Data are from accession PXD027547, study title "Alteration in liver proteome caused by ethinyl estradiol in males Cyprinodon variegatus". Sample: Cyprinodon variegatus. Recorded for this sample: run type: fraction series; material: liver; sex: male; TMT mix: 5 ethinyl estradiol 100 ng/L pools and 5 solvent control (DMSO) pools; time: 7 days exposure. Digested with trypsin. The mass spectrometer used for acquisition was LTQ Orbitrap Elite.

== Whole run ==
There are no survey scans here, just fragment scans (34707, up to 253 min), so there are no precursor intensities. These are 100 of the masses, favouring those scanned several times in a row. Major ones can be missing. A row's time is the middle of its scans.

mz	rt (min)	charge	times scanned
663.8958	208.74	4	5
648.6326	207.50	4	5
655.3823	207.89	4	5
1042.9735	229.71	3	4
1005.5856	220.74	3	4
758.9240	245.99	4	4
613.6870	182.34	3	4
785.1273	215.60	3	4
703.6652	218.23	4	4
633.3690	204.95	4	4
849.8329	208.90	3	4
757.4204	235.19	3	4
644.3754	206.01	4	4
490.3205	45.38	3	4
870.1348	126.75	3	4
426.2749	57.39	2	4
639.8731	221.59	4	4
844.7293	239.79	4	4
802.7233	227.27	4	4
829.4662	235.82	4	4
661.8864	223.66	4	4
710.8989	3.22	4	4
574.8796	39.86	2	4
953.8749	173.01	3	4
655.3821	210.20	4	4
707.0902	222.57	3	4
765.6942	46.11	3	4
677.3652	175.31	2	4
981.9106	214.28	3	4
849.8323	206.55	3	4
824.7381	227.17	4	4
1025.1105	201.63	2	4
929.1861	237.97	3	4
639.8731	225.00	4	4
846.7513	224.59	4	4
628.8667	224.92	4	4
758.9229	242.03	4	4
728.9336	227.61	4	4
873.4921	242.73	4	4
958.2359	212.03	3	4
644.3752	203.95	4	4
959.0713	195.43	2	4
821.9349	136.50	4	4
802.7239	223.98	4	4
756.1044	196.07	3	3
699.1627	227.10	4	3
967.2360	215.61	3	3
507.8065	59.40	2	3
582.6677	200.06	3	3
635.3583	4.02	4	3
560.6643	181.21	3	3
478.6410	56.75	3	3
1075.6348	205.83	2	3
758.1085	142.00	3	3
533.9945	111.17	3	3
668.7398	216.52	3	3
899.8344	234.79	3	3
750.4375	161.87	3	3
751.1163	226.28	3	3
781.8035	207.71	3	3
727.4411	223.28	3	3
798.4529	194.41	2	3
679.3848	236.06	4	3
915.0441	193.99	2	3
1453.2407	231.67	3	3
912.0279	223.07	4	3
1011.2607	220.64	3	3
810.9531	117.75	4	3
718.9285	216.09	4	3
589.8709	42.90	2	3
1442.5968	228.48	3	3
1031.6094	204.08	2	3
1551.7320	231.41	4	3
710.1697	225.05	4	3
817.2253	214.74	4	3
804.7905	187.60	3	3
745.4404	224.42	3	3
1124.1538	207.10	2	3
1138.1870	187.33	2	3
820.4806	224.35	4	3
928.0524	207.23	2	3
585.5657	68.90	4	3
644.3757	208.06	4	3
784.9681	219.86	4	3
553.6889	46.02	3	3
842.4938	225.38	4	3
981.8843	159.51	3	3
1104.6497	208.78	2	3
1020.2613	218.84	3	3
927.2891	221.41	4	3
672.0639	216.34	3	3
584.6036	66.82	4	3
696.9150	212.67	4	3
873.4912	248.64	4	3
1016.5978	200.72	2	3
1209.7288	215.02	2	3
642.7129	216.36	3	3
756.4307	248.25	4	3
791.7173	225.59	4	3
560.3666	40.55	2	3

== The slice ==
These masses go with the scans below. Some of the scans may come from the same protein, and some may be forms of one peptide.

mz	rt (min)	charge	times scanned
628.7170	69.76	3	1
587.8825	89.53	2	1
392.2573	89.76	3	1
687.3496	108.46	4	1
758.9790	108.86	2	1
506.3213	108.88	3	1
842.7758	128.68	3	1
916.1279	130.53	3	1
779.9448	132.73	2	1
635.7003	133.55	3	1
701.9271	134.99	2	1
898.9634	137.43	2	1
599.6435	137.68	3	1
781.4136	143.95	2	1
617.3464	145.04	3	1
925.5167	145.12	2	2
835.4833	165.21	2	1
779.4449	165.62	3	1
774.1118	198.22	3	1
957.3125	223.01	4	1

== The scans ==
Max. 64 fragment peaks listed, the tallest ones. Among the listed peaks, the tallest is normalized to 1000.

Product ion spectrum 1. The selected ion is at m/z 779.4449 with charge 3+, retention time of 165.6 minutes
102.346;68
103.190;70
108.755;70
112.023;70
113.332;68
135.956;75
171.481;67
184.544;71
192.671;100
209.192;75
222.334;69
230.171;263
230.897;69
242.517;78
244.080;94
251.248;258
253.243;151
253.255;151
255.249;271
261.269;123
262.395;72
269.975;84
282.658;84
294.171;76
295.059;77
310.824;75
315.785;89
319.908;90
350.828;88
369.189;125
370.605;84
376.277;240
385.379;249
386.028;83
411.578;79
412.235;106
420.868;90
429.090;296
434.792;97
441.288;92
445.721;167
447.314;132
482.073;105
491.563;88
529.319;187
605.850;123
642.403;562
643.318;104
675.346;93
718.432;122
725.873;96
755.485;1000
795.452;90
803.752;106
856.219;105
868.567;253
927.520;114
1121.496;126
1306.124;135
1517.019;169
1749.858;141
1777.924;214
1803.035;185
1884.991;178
Assignments: 230.171 is cleaved tag; 376.277 is y1; 447.314 is y2; 529.319 is b3; 642.403 is b4; 718.432 is y5-64; 725.873 is y12-18(2+); 755.485 is b5; 868.567 is b6
Peptide call: (+229.16)-AVELLLASSEIAQSM(+15.99)TAK(+229.16)
ID confidence: fairly confident
From: 2-amino-3-ketobutyrate coenzyme A ligase, mitochondrial (A0A3Q2C8Y7)

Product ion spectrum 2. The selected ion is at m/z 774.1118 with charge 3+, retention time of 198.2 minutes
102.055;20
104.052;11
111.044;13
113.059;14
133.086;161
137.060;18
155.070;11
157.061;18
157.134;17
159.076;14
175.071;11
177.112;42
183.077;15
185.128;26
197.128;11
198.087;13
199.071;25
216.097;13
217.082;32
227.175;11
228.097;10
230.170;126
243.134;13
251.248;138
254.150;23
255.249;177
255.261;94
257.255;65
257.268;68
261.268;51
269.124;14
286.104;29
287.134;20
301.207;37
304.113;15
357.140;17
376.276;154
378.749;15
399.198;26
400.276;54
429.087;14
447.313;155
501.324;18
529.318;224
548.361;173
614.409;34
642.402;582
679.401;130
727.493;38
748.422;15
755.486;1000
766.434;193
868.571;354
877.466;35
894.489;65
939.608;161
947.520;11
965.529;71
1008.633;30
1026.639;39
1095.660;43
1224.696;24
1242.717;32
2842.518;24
Against scan 1, the neutral mass is about 16.00 Da lighter. The peaks in common include scan 1's b3, b4, b5, b6, y1 and y2.
Assignments: 102.055 is immonium E; 104.052 is immonium M; 157.061 is internal-SS-18; 157.134 is internal-LA-28; 159.076 is internal-AS; 175.071 is internal-SS; 185.128 is internal-LA; 198.087 is internal-QS-18; 199.071 is internal-SE-18; 216.097 is internal-QS; 217.082 is internal-SE; 227.175 is internal-LL; 230.170 is cleaved tag; 243.134 is internal-EL; 269.124 is internal-AQS-18; 286.104 is internal-SSE-18; 287.134 is internal-AQS; 301.207 is b1; 304.113 is internal-SSE; 376.276 is y1; 400.276 is b2; 447.313 is y2; 501.324 is a3; 529.318 is b3; 548.361 is y3; 614.409 is a4; 642.402 is b4; 679.401 is y4; 727.493 is a5; 748.422 is y5-18; 755.486 is b5; 766.434 is y5; 868.571 is b6; 877.466 is y6-17; 894.489 is y6; 939.608 is b7; 947.520 is y7-18; 965.529 is y7; 1008.633 is b8-18; 1026.639 is b8; 1095.660 is b9-18; 1224.696 is b10-18; 1242.717 is b10
Peptide call: (+229.16)-AVELLLASSEIAQSMTAK(+229.16)
ID confidence: confident
From: 2-amino-3-ketobutyrate coenzyme A ligase, mitochondrial (A0A3Q2C8Y7)

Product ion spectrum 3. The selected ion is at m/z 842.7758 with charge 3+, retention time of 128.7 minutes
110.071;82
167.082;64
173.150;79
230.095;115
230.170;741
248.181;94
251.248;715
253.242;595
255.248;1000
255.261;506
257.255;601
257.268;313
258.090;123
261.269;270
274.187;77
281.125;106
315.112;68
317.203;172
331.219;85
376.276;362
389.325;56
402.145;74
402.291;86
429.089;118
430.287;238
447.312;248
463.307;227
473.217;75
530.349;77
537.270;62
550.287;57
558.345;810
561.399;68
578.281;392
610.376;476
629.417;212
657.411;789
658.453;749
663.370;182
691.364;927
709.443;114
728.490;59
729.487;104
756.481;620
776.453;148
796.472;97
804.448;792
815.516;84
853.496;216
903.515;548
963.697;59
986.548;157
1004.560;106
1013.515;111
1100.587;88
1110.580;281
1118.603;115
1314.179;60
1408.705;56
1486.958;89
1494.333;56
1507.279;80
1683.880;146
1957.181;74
Assignments: 230.170 is cleaved tag; 315.112 is internal-PC(+57.02)G; 331.219 is b1; 376.276 is y1; 402.145 is internal-PC(+57.02)GS; 463.307 is y2; 550.287 is a3; 578.281 is b3; 610.376 is y3; 663.370 is a4; 691.364 is b4; 709.443 is y4; 776.453 is a5; 796.472 is y5; 804.448 is b5; 853.496 is y6; 903.515 is b6; 986.548 is b7-18; 1004.560 is b7; 1013.515 is y7; 1100.587 is b8-18; 1110.580 is y8; 1118.603 is b8; 1408.705 is y11
Peptide call: (+229.16)-TSC(+57.02)LIVTNPSNPC(+57.02)GSVFSK(+229.16)
ID confidence: confident
From: Tyrosine aminotransferase (A0A3Q2DFZ2)

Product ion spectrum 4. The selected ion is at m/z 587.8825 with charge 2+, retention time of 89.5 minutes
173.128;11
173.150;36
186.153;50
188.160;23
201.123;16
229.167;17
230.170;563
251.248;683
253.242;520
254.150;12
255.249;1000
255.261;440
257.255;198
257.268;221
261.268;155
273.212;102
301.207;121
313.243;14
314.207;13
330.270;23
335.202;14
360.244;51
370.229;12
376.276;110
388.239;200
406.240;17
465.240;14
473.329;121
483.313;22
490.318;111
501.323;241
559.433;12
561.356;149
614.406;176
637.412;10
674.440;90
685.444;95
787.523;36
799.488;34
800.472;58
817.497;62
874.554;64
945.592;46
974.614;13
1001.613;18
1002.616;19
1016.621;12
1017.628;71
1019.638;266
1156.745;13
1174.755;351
Assignments: 230.170 is cleaved tag; 273.212 is a1; 301.207 is b1; 314.207 is internal-SLL; 360.244 is a2; 370.229 is b2-18; 376.276 is y1; 388.239 is b2; 473.329 is a3; 483.313 is b3-18; 490.318 is y2; 501.323 is b3; 561.356 is y3; 614.406 is b4; 674.440 is y4; 685.444 is b5; 787.523 is y5; 799.488 is b6; 874.554 is y6; 1174.755 is prec
Peptide call: (+229.16)-ASLLANK(+229.16)
ID confidence: confident
From: Fibroblast growth factor (A0A3Q2CPC1)

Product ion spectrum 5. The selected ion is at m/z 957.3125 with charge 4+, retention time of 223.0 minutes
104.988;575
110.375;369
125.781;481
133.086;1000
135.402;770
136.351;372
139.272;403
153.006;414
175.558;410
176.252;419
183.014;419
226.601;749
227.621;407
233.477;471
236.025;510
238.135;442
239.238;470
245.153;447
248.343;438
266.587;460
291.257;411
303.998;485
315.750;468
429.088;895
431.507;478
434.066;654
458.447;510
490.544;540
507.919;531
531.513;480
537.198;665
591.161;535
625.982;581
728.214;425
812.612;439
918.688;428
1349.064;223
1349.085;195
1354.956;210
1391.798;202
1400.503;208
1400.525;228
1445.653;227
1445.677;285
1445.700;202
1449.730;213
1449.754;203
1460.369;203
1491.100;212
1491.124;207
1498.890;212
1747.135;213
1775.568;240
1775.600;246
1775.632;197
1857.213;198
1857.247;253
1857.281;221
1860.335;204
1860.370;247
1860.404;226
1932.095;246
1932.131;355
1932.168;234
Assignments: 1747.135 is y12
Peptide call: (+229.16)-SGSSLEQLLVNGNPTQPQAQVLPPPLPTK(+229.16)K(+229.16)
ID confidence: tentative
Next best: (+229.16)-ILK(+229.16)SIPDNLVDQVWK(+229.16)DRPPVPPDNLIR via the M+1 peak - doubtful
From: Leucine zipper putative tumor suppressor 2 homolog (LZTS2, A0A3Q2D0N1), if the peptide is right

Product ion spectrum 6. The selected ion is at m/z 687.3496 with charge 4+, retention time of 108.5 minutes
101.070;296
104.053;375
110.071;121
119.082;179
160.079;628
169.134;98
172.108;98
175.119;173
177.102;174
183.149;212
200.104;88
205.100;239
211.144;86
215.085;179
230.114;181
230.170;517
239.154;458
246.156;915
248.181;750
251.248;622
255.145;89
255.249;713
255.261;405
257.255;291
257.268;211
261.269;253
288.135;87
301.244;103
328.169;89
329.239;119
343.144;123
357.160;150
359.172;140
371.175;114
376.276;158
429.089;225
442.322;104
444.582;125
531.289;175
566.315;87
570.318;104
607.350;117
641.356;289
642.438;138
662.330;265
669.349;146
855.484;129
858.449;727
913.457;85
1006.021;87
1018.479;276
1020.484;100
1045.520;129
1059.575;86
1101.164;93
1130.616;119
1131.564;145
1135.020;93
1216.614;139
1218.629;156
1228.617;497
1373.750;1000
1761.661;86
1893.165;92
Assignments: 101.070 is immonium Q; 104.053 is immonium M; 110.071 is immonium H; 175.119 is y1; 230.170 is cleaved tag; 246.156 is y2; 328.169 is internal-PVM; 357.160 is internal-C(+57.02)PV; 371.175 is internal-PIC(+57.02); 531.289 is y5; 662.330 is y6; 858.449 is y8; 1018.479 is y9; 1131.564 is y10; 1228.617 is y11
Peptide call: (+229.16)-MTQAGFTIAGSSHPIC(+57.02)PVMLGDAR
ID confidence: fairly confident
From: 2-amino-3-ketobutyrate coenzyme A ligase, mitochondrial (A0A3Q2C8Y7)

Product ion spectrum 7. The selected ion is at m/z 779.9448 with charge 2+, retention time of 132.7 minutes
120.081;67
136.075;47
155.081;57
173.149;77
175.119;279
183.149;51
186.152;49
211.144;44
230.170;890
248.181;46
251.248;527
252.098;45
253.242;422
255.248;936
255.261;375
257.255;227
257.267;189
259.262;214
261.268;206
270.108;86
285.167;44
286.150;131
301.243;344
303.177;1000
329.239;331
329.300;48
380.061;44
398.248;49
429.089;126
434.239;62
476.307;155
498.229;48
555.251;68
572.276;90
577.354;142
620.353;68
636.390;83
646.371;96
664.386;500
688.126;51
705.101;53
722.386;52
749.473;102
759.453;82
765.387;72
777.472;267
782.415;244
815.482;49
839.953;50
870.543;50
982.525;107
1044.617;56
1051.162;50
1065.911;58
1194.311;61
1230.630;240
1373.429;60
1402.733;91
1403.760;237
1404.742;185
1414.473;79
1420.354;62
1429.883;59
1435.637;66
Assignments: 120.081 is immonium F; 155.081 is internal-GP; 175.119 is y1; 183.149 is internal-LP-28; 211.144 is internal-LP; 230.170 is cleaved tag; 270.108 is internal-GPD; 285.167 is y2-18; 286.150 is y2-17; 301.243 is a1; 303.177 is y2; 329.239 is b1; 476.307 is b2; 498.229 is y4-17; 555.251 is y5-17; 572.276 is y5; 577.354 is b3; 636.390 is a4; 646.371 is b4-18; 664.386 is b4; 749.473 is a5; 759.453 is b5-18; 765.387 is y7-17; 777.472 is b5; 782.415 is y7; 982.525 is y9
Peptide call: (+229.16)-VFTSLPIGPDQR
ID confidence: confident
From: Syntaxin-7 (A0A3Q2EGS2)

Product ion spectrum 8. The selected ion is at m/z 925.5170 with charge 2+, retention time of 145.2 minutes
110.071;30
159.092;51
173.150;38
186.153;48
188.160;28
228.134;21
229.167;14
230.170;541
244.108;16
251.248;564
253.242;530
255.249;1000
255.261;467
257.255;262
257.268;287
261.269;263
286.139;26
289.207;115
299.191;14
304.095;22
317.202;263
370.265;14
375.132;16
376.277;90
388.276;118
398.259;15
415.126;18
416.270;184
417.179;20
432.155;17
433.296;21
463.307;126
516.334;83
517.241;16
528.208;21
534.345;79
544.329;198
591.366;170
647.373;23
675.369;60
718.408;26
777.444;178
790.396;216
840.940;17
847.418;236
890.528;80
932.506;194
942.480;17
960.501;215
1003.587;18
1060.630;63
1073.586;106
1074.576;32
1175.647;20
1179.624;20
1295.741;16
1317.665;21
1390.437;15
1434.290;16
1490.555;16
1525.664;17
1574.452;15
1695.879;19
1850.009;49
Assignments: 159.092 is immonium W; 230.170 is cleaved tag; 286.139 is internal-DGL; 289.207 is a1; 304.095 is internal-MDG; 317.202 is b1; 375.132 is internal-QMD; 376.277 is y1; 388.276 is a2; 398.259 is b2-18; 416.270 is b2; 417.179 is internal-MDGL; 432.155 is internal-QMDG; 463.307 is y2; 516.334 is a3; 534.345 is y3; 544.329 is b3; 591.366 is y4; 647.373 is a4; 675.369 is b4; 777.444 is y5; 790.396 is b5; 847.418 is b6; 890.528 is y6; 932.506 is a7; 960.501 is b7; 1060.630 is y8; 1073.586 is b8
Peptide call: (+229.16)-SVQMDGLLWGASK(+229.16)
ID confidence: confident
From: Eukaryotic translation elongation factor 1 delta a (guanine nucleotide exchange protein) (A0A3Q2C7E1)

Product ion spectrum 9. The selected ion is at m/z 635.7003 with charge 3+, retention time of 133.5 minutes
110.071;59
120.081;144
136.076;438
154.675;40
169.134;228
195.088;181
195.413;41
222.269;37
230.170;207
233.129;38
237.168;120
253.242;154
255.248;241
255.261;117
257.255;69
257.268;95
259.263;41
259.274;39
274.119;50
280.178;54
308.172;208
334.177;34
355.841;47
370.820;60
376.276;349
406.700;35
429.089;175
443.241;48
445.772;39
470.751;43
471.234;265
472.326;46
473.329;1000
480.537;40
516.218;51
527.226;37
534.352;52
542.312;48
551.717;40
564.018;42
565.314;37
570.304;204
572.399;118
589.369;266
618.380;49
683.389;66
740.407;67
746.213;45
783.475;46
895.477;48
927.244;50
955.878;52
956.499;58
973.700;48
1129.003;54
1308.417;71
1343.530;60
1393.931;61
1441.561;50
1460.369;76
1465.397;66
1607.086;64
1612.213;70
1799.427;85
Assignments: 110.071 is immonium H; 120.081 is immonium F; 136.076 is immonium Y; 195.088 is b2; 230.170 is cleaved tag; 237.168 is y2(2+); 280.178 is a3; 308.172 is b3; 334.177 is internal-GIY; 376.276 is y1; 443.241 is a4; 471.234 is b4; 473.329 is y2; 542.312 is a5; 570.304 is b5; 572.399 is y3; 683.389 is b6; 740.407 is b7; 956.499 is b9-18
Peptide call: HGIYVIGFSYPVVPK(+229.16)
ID confidence: confident
From: 2-amino-3-ketobutyrate coenzyme A ligase, mitochondrial (A0A3Q2C8Y7)

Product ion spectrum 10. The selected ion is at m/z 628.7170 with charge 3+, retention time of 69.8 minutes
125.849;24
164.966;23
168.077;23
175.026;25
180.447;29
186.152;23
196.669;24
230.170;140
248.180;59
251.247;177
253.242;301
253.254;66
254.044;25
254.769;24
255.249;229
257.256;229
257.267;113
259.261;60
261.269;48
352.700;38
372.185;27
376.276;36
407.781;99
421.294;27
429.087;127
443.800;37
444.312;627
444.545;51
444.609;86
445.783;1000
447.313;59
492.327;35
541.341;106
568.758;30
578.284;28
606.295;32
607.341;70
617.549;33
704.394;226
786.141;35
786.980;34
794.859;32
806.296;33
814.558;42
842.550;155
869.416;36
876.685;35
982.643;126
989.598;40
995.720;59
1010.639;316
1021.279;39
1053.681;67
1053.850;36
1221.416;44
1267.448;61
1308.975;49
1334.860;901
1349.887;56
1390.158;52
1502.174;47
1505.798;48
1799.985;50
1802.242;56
Assignments: 230.170 is cleaved tag; 352.700 is y4(2+); 376.276 is y1; 447.313 is y2; 541.341 is b7(2+); 607.341 is y3; 704.394 is y4; 814.558 is a4; 842.550 is b4; 982.643 is a6; 1010.639 is b6
Peptide call: (+229.16)-K(+229.16)SPAPAAVPC(+57.02)AK(+229.16)
ID confidence: fairly confident
From: Eukaryotic translation elongation factor 1 delta a (guanine nucleotide exchange protein) (A0A3Q2C7E1)

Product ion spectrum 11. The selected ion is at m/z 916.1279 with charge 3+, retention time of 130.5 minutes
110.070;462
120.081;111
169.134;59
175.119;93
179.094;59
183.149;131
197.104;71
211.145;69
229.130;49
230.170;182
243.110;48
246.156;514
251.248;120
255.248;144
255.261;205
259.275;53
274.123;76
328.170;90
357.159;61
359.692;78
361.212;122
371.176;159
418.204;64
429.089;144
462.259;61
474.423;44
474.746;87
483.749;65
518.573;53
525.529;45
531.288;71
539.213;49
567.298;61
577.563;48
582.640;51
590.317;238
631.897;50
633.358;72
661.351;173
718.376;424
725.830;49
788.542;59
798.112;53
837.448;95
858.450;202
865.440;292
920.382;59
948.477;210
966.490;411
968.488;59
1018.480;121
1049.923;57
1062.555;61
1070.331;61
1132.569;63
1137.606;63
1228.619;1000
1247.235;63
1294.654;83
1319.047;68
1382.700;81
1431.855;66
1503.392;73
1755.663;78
Same neutral mass as scan 6, in a different charge state, but 22 min later. Shared peaks include scan 6's y1, y2, y5, y8, y9 and y11.
Assignments: 110.070 is immonium H; 120.081 is immonium F; 175.119 is y1; 183.149 is internal-PI-28; 211.145 is internal-PI; 229.130 is y2-17; 230.170 is cleaved tag; 246.156 is y2; 274.123 is internal-IC(+57.02); 328.170 is internal-PVM; 357.159 is internal-C(+57.02)PV; 361.212 is b1; 371.176 is internal-PIC(+57.02); 418.204 is y4; 462.259 is b2; 531.288 is y5; 567.298 is internal-PIC(+57.02)PV; 590.317 is b3; 633.358 is a4; 661.351 is b4; 718.376 is b5; 837.448 is a6; 858.450 is y8; 865.440 is b6; 948.477 is b7-18; 966.490 is b7; 1018.480 is y9; 1062.555 is b8-17; 1228.619 is y11; 1294.654 is b11
Peptide call: (+229.16)-MTQAGFTIAGSSHPIC(+57.02)PVMLGDAR
ID confidence: confident
From: 2-amino-3-ketobutyrate coenzyme A ligase, mitochondrial (A0A3Q2C8Y7)

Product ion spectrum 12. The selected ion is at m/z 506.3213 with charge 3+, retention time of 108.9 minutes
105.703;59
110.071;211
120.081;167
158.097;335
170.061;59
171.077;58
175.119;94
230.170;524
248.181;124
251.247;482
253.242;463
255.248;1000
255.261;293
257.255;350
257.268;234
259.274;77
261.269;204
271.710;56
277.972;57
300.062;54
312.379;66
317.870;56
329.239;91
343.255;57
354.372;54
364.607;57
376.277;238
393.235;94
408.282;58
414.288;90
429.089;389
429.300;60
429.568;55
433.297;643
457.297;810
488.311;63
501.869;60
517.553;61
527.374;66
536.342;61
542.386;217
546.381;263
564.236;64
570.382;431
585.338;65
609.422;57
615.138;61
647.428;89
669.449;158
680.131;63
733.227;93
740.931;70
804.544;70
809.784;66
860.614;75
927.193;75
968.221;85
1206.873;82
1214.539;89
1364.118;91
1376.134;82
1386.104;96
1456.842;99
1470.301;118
Assignments: 230.170 is cleaved tag; 329.239 is b1; 376.277 is y1; 429.300 is a2; 433.297 is y2; 457.297 is b2; 542.386 is a3; 546.381 is y3; 570.382 is b3; 647.428 is y4; 669.449 is b4
Peptide call: (+229.16)-VQIVNSTLGK(+229.16)
ID confidence: confident
From: 2-amino-3-ketobutyrate coenzyme A ligase, mitochondrial (A0A3Q2C8Y7)

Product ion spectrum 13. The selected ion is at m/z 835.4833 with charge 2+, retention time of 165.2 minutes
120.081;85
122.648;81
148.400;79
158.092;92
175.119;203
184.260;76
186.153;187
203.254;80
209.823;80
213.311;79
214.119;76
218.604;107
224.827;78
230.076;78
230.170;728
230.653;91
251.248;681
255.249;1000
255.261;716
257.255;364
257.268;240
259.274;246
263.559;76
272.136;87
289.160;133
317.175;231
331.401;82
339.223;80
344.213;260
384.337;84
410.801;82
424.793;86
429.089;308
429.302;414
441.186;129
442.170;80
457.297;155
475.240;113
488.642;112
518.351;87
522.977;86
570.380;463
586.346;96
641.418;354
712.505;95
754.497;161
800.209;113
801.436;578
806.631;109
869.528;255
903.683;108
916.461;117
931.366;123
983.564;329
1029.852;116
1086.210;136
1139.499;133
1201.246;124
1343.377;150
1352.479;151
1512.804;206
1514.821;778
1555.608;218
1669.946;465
Assignments: 158.092 is y1-17; 175.119 is y1; 230.170 is cleaved tag; 272.136 is y3-17; 289.160 is y3; 344.213 is b2; 429.302 is a3; 457.297 is b3; 475.240 is y4; 570.380 is b4; 641.418 is b5; 754.497 is b6; 801.436 is y7; 869.528 is b7; 916.461 is y8; 983.564 is b8; 1669.946 is prec
Peptide call: (+229.16)-GGIIAIDNVLWGGR
ID confidence: confident
From: Catechol-O-methyltransferase domain containing 1 (A0A3Q2DIW1)

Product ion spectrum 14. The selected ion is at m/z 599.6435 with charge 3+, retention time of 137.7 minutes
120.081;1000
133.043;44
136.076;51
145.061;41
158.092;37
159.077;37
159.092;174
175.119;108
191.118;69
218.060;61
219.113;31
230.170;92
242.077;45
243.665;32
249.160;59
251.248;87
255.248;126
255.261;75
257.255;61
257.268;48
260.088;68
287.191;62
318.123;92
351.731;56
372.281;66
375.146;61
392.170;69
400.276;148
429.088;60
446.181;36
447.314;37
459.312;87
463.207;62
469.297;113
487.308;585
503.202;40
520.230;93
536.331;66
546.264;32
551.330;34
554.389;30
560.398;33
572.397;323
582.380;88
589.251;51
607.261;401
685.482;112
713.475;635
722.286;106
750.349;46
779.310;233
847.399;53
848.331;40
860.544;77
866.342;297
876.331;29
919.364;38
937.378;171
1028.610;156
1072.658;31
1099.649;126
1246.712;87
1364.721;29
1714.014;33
Assignments: 120.081 is immonium F; 133.043 is immonium C(cam); 145.061 is internal-SG; 158.092 is y1-17; 159.077 is internal-AS; 175.119 is y1; 191.118 is internal-FA-28; 218.060 is internal-GC(+57.02); 219.113 is internal-FA; 230.170 is cleaved tag; 242.077 is internal-SGD-18; 260.088 is internal-SGD; 287.191 is b1; 318.123 is y2-17; 372.281 is a2; 375.146 is y3-17; 392.170 is y3; 400.276 is b2; 446.181 is y4-17; 459.312 is a3; 463.207 is y4; 469.297 is b3-18; 487.308 is b3; 503.202 is y5-17; 520.230 is y5; 582.380 is b4-18; 589.251 is y6-18; 607.261 is y6; 685.482 is a5; 713.475 is b5; 722.286 is y7; 779.310 is y8; 848.331 is y9-18; 860.544 is b6; 866.342 is y9; 919.364 is y10-18; 937.378 is y10
Peptide call: (+229.16)-GISLLFASGDSGAGC(+57.02)R
ID confidence: confident
From: Tripeptidyl-peptidase 1 (A0A3Q2CT23)
Likely interfering peptide: (+229.16)-K(+229.16)DPATGAFLWPGFGENAR [z=4] - 546.264 is y5; 750.349 is y7; 1028.610 is b6; 1099.649 is b7; 1246.712 is b8

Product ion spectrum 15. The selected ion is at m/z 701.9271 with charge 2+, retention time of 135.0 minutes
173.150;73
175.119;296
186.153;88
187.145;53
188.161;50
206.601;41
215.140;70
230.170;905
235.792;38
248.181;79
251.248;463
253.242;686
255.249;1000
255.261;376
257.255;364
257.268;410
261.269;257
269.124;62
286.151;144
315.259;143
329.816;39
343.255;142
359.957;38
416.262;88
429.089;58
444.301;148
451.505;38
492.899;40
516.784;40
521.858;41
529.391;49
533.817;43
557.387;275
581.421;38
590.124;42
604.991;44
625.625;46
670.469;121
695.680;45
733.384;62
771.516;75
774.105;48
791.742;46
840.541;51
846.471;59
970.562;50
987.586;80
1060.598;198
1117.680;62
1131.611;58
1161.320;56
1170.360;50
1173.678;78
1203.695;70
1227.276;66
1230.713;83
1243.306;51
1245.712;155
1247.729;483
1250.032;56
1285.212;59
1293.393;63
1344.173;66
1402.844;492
Assignments: 175.119 is y1; 230.170 is cleaved tag; 286.151 is y2-17; 315.259 is a1; 343.255 is b1; 416.262 is y3; 444.301 is b2; 529.391 is a3; 557.387 is b3; 670.469 is b4; 733.384 is y6; 771.516 is b5; 840.541 is b6-18; 846.471 is y7; 987.586 is b7; 1060.598 is y9; 1402.844 is prec
Peptide call: (+229.16)-ITLLTSELQR
ID confidence: confident
From: Syntaxin-7 (A0A3Q2EGS2)

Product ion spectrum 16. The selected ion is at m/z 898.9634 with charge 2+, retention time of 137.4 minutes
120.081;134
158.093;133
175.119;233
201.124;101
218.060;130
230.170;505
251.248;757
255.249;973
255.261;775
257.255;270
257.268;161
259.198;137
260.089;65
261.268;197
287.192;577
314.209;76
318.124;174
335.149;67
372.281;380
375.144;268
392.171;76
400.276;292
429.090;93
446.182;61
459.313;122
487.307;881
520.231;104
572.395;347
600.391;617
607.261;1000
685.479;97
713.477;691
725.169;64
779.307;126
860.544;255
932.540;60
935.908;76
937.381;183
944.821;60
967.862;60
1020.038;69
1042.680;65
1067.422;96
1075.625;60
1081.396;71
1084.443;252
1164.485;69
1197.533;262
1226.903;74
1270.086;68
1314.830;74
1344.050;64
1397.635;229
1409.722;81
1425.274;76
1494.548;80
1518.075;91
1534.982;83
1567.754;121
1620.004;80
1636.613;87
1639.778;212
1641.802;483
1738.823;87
Same neutral mass as scan 14, in a different charge state and at about the same time. Recurring here: that scan's b5, b6, y1, y3, y5, y6, y8 and y10.
Assignments: 120.081 is immonium F; 158.093 is y1-17; 175.119 is y1; 201.124 is internal-IS; 218.060 is internal-GC(+57.02); 230.170 is cleaved tag; 259.198 is a1; 260.089 is internal-SGD; 287.192 is b1; 314.209 is internal-ISL; 318.124 is y2-17; 335.149 is y2; 372.281 is a2; 375.144 is y3-17; 392.171 is y3; 400.276 is b2; 446.182 is y4-17; 459.313 is a3; 487.307 is b3; 520.231 is y5; 572.395 is a4; 600.391 is b4; 607.261 is y6; 685.479 is a5; 713.477 is b5; 779.307 is y8; 860.544 is b6; 937.381 is y10; 1067.422 is y11-17; 1075.625 is b9; 1084.443 is y11; 1197.533 is y12; 1397.635 is y14
Peptide call: (+229.16)-GISLLFASGDSGAGC(+57.02)R
ID confidence: confident
From: Tripeptidyl-peptidase 1 (A0A3Q2CT23)

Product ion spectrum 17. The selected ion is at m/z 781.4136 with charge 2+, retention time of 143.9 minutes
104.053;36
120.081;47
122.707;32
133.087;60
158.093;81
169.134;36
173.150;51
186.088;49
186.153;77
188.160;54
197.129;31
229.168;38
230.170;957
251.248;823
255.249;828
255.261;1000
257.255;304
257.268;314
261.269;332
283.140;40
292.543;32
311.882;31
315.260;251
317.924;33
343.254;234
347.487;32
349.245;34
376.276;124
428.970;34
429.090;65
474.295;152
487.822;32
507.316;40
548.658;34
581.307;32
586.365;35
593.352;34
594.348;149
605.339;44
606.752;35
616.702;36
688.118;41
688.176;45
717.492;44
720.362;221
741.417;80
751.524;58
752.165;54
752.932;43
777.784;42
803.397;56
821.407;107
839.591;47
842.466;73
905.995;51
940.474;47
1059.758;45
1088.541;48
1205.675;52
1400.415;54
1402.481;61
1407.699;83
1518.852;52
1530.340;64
Assignments: 104.053 is immonium M; 120.081 is immonium F; 230.170 is cleaved tag; 315.260 is a1; 343.254 is b1; 376.276 is y1; 474.295 is b2; 507.316 is y2; 594.348 is y3; 605.339 is b3; 720.362 is b4; 741.417 is y4; 803.397 is b5-18; 821.407 is b5; 842.466 is y5; 1088.541 is y7
Peptide call: (+229.16)-LMMDTFSMK(+229.16)
ID confidence: confident
From: Serine protease 59, putative (A0A3Q2FIF7)

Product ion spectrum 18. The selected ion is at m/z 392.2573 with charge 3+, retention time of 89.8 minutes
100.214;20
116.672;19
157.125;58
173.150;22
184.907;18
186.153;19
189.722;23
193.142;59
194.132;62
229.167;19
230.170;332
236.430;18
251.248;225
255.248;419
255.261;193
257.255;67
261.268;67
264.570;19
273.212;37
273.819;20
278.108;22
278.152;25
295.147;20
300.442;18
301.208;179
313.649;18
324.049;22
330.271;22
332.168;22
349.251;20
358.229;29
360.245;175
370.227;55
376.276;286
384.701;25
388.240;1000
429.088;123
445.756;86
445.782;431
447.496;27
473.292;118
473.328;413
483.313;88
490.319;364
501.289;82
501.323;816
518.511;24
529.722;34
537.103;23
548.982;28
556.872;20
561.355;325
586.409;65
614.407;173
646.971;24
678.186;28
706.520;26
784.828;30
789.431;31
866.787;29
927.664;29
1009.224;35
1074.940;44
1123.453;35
The same neutral mass as scan 4, in a different charge state and at about the same time. Recurring here: that scan's b1, b2, b3, b4, y1, y2 and y3.
Assignments: 230.170 is cleaved tag; 273.212 is a1; 301.208 is b1; 360.245 is a2; 370.227 is b2-18; 376.276 is y1; 388.240 is b2; 473.292 is y2-17; 473.328 is a3; 483.313 is b3-18; 490.319 is y2; 501.323 is b3; 561.355 is y3; 586.409 is a4; 614.407 is b4
Peptide call: (+229.16)-ASLLANK(+229.16)
ID confidence: confident
From: Fibroblast growth factor (A0A3Q2CPC1)

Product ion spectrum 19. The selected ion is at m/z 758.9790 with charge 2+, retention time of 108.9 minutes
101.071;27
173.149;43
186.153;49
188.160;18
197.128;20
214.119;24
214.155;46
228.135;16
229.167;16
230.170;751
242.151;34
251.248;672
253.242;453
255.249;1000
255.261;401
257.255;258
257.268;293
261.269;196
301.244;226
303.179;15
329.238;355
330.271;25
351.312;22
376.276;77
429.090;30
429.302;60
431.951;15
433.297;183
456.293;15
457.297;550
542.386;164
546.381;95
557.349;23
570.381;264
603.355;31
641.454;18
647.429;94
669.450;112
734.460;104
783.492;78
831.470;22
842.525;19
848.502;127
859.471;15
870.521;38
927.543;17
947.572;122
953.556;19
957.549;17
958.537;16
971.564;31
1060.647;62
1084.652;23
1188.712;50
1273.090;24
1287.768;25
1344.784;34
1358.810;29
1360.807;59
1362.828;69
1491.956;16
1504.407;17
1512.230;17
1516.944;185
Same neutral mass as scan 12, in a different charge state and at about the same time. Recurring here: that scan's b1, b2, b3, b4, y1, y2, y3 and y4.
Assignments: 101.071 is immonium Q; 230.170 is cleaved tag; 301.244 is a1; 329.238 is b1; 376.276 is y1; 429.302 is a2; 433.297 is y2; 457.297 is b2; 542.386 is a3; 546.381 is y3; 570.381 is b3; 641.454 is a4; 647.429 is y4; 669.450 is b4; 734.460 is y5; 783.492 is b5; 831.470 is y6-17; 842.525 is a6; 848.502 is y6; 870.521 is b6; 947.572 is y7; 953.556 is b7-18; 971.564 is b7; 1060.647 is y8; 1084.652 is b8; 1188.712 is y9; 1516.944 is prec
Peptide call: (+229.16)-VQIVNSTLGK(+229.16)
ID confidence: confident
From: 2-amino-3-ketobutyrate coenzyme A ligase, mitochondrial (A0A3Q2C8Y7)

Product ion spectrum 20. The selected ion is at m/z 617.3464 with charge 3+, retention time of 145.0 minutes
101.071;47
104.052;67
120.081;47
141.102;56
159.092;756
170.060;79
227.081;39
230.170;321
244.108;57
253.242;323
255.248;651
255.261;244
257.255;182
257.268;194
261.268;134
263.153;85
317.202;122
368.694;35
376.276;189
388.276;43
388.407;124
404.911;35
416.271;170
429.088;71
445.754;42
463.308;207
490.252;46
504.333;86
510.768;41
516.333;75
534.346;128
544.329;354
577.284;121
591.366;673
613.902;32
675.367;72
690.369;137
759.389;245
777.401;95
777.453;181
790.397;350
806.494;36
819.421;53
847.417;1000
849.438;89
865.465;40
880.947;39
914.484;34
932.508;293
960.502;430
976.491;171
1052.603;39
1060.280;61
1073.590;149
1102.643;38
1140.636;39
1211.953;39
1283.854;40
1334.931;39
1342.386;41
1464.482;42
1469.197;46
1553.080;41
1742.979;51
Same neutral mass as scan 8, at another charge and at about the same time. The peaks in common include scan 8's b6, b7, b8, y1, y2, y3, y4 and y5.
Assignments: 101.071 is immonium Q; 104.052 is immonium M; 159.092 is immonium W; 230.170 is cleaved tag; 244.108 is internal-WG; 317.202 is b1; 376.276 is y1; 388.276 is a2; 416.271 is b2; 463.308 is y2; 516.333 is a3; 534.346 is y3; 544.329 is b3; 591.366 is y4; 675.367 is b4; 777.453 is y5; 790.397 is b5; 819.421 is a6; 847.417 is b6; 932.508 is a7; 960.502 is b7; 1073.590 is b8
Peptide call: (+229.16)-SVQMDGLLWGASK(+229.16)
ID confidence: confident
From: Eukaryotic translation elongation factor 1 delta a (guanine nucleotide exchange protein) (A0A3Q2C7E1)
Likely interfering peptide: (+229.16)-MESLSAQLAALQK(+229.16) [z=3] - 490.252 is b2; 504.333 is y2; 577.284 is b3; 690.369 is b4; 777.401 is b5; 976.491 is b7

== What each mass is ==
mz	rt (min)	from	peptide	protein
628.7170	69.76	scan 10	(+229.16)-K(+229.16)SPAPAAVPC(+57.02)AK(+229.16)	Eukaryotic translation elongation factor 1 delta a (guanine nucleotide exchange protein) (A0A3Q2C7E1)
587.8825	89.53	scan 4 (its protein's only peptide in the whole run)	(+229.16)-ASLLANK(+229.16)	Fibroblast growth factor (A0A3Q2CPC1) (rests on one peptide)
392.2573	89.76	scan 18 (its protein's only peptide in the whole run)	(+229.16)-ASLLANK(+229.16)	Fibroblast growth factor (A0A3Q2CPC1) (rests on one peptide)
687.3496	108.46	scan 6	(+229.16)-MTQAGFTIAGSSHPIC(+57.02)PVMLGDAR	2-amino-3-ketobutyrate coenzyme A ligase, mitochondrial (A0A3Q2C8Y7)
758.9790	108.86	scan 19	(+229.16)-VQIVNSTLGK(+229.16)	2-amino-3-ketobutyrate coenzyme A ligase, mitochondrial (A0A3Q2C8Y7)
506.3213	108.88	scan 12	(+229.16)-VQIVNSTLGK(+229.16)	2-amino-3-ketobutyrate coenzyme A ligase, mitochondrial (A0A3Q2C8Y7)
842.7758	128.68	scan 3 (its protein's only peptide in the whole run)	(+229.16)-TSC(+57.02)LIVTNPSNPC(+57.02)GSVFSK(+229.16)	Tyrosine aminotransferase (A0A3Q2DFZ2) (rests on one peptide)
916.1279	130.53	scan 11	(+229.16)-MTQAGFTIAGSSHPIC(+57.02)PVMLGDAR	2-amino-3-ketobutyrate coenzyme A ligase, mitochondrial (A0A3Q2C8Y7)
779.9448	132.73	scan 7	(+229.16)-VFTSLPIGPDQR	Syntaxin-7 (A0A3Q2EGS2)
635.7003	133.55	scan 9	HGIYVIGFSYPVVPK(+229.16)	2-amino-3-ketobutyrate coenzyme A ligase, mitochondrial (A0A3Q2C8Y7)
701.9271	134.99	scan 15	(+229.16)-ITLLTSELQR	Syntaxin-7 (A0A3Q2EGS2)
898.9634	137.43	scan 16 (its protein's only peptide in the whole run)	(+229.16)-GISLLFASGDSGAGC(+57.02)R	Tripeptidyl-peptidase 1 (A0A3Q2CT23) (rests on one peptide)
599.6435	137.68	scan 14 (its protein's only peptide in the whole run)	(+229.16)-GISLLFASGDSGAGC(+57.02)R	Tripeptidyl-peptidase 1 (A0A3Q2CT23) (rests on one peptide)
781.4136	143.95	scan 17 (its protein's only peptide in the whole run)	(+229.16)-LMMDTFSMK(+229.16)	Serine protease 59, putative (A0A3Q2FIF7) (rests on one peptide)
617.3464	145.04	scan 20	(+229.16)-SVQMDGLLWGASK(+229.16)	Eukaryotic translation elongation factor 1 delta a (guanine nucleotide exchange protein) (A0A3Q2C7E1)
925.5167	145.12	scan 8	(+229.16)-SVQMDGLLWGASK(+229.16)	Eukaryotic translation elongation factor 1 delta a (guanine nucleotide exchange protein) (A0A3Q2C7E1)
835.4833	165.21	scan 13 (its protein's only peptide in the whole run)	(+229.16)-GGIIAIDNVLWGGR	Catechol-O-methyltransferase domain containing 1 (A0A3Q2DIW1) (rests on one peptide)
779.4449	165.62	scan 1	(+229.16)-AVELLLASSEIAQSM(+15.99)TAK(+229.16)	2-amino-3-ketobutyrate coenzyme A ligase, mitochondrial (A0A3Q2C8Y7)
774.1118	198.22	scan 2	(+229.16)-AVELLLASSEIAQSMTAK(+229.16)	2-amino-3-ketobutyrate coenzyme A ligase, mitochondrial (A0A3Q2C8Y7)
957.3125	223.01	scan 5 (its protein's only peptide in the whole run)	(+229.16)-SGSSLEQLLVNGNPTQPQAQVLPPPLPTK(+229.16)K(+229.16) (uncertain)	LZTS2, if the peptide is right (rests on one peptide)

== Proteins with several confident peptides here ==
- Scans 1, 2, 6, 9, 11, 12 and 19: 4 peptides of 2-amino-3-ketobutyrate coenzyme A ligase, mitochondrial (A0A3Q2C8Y7). These scans cover residues 264-273, 317-334, 342-365 and 377-391 of its 427 residues.
- Scans 7 and 15: 2 peptides of Syntaxin-7 (A0A3Q2EGS2). These scans cover residues 25-34 and 72-83 of its 255 residues.
- Scans 8, 10 and 20: 2 peptides of Eukaryotic translation elongation factor 1 delta a (guanine nucleotide exchange protein) (A0A3Q2C7E1). These scans cover residues 305-316 and 396-408 of its 457 residues.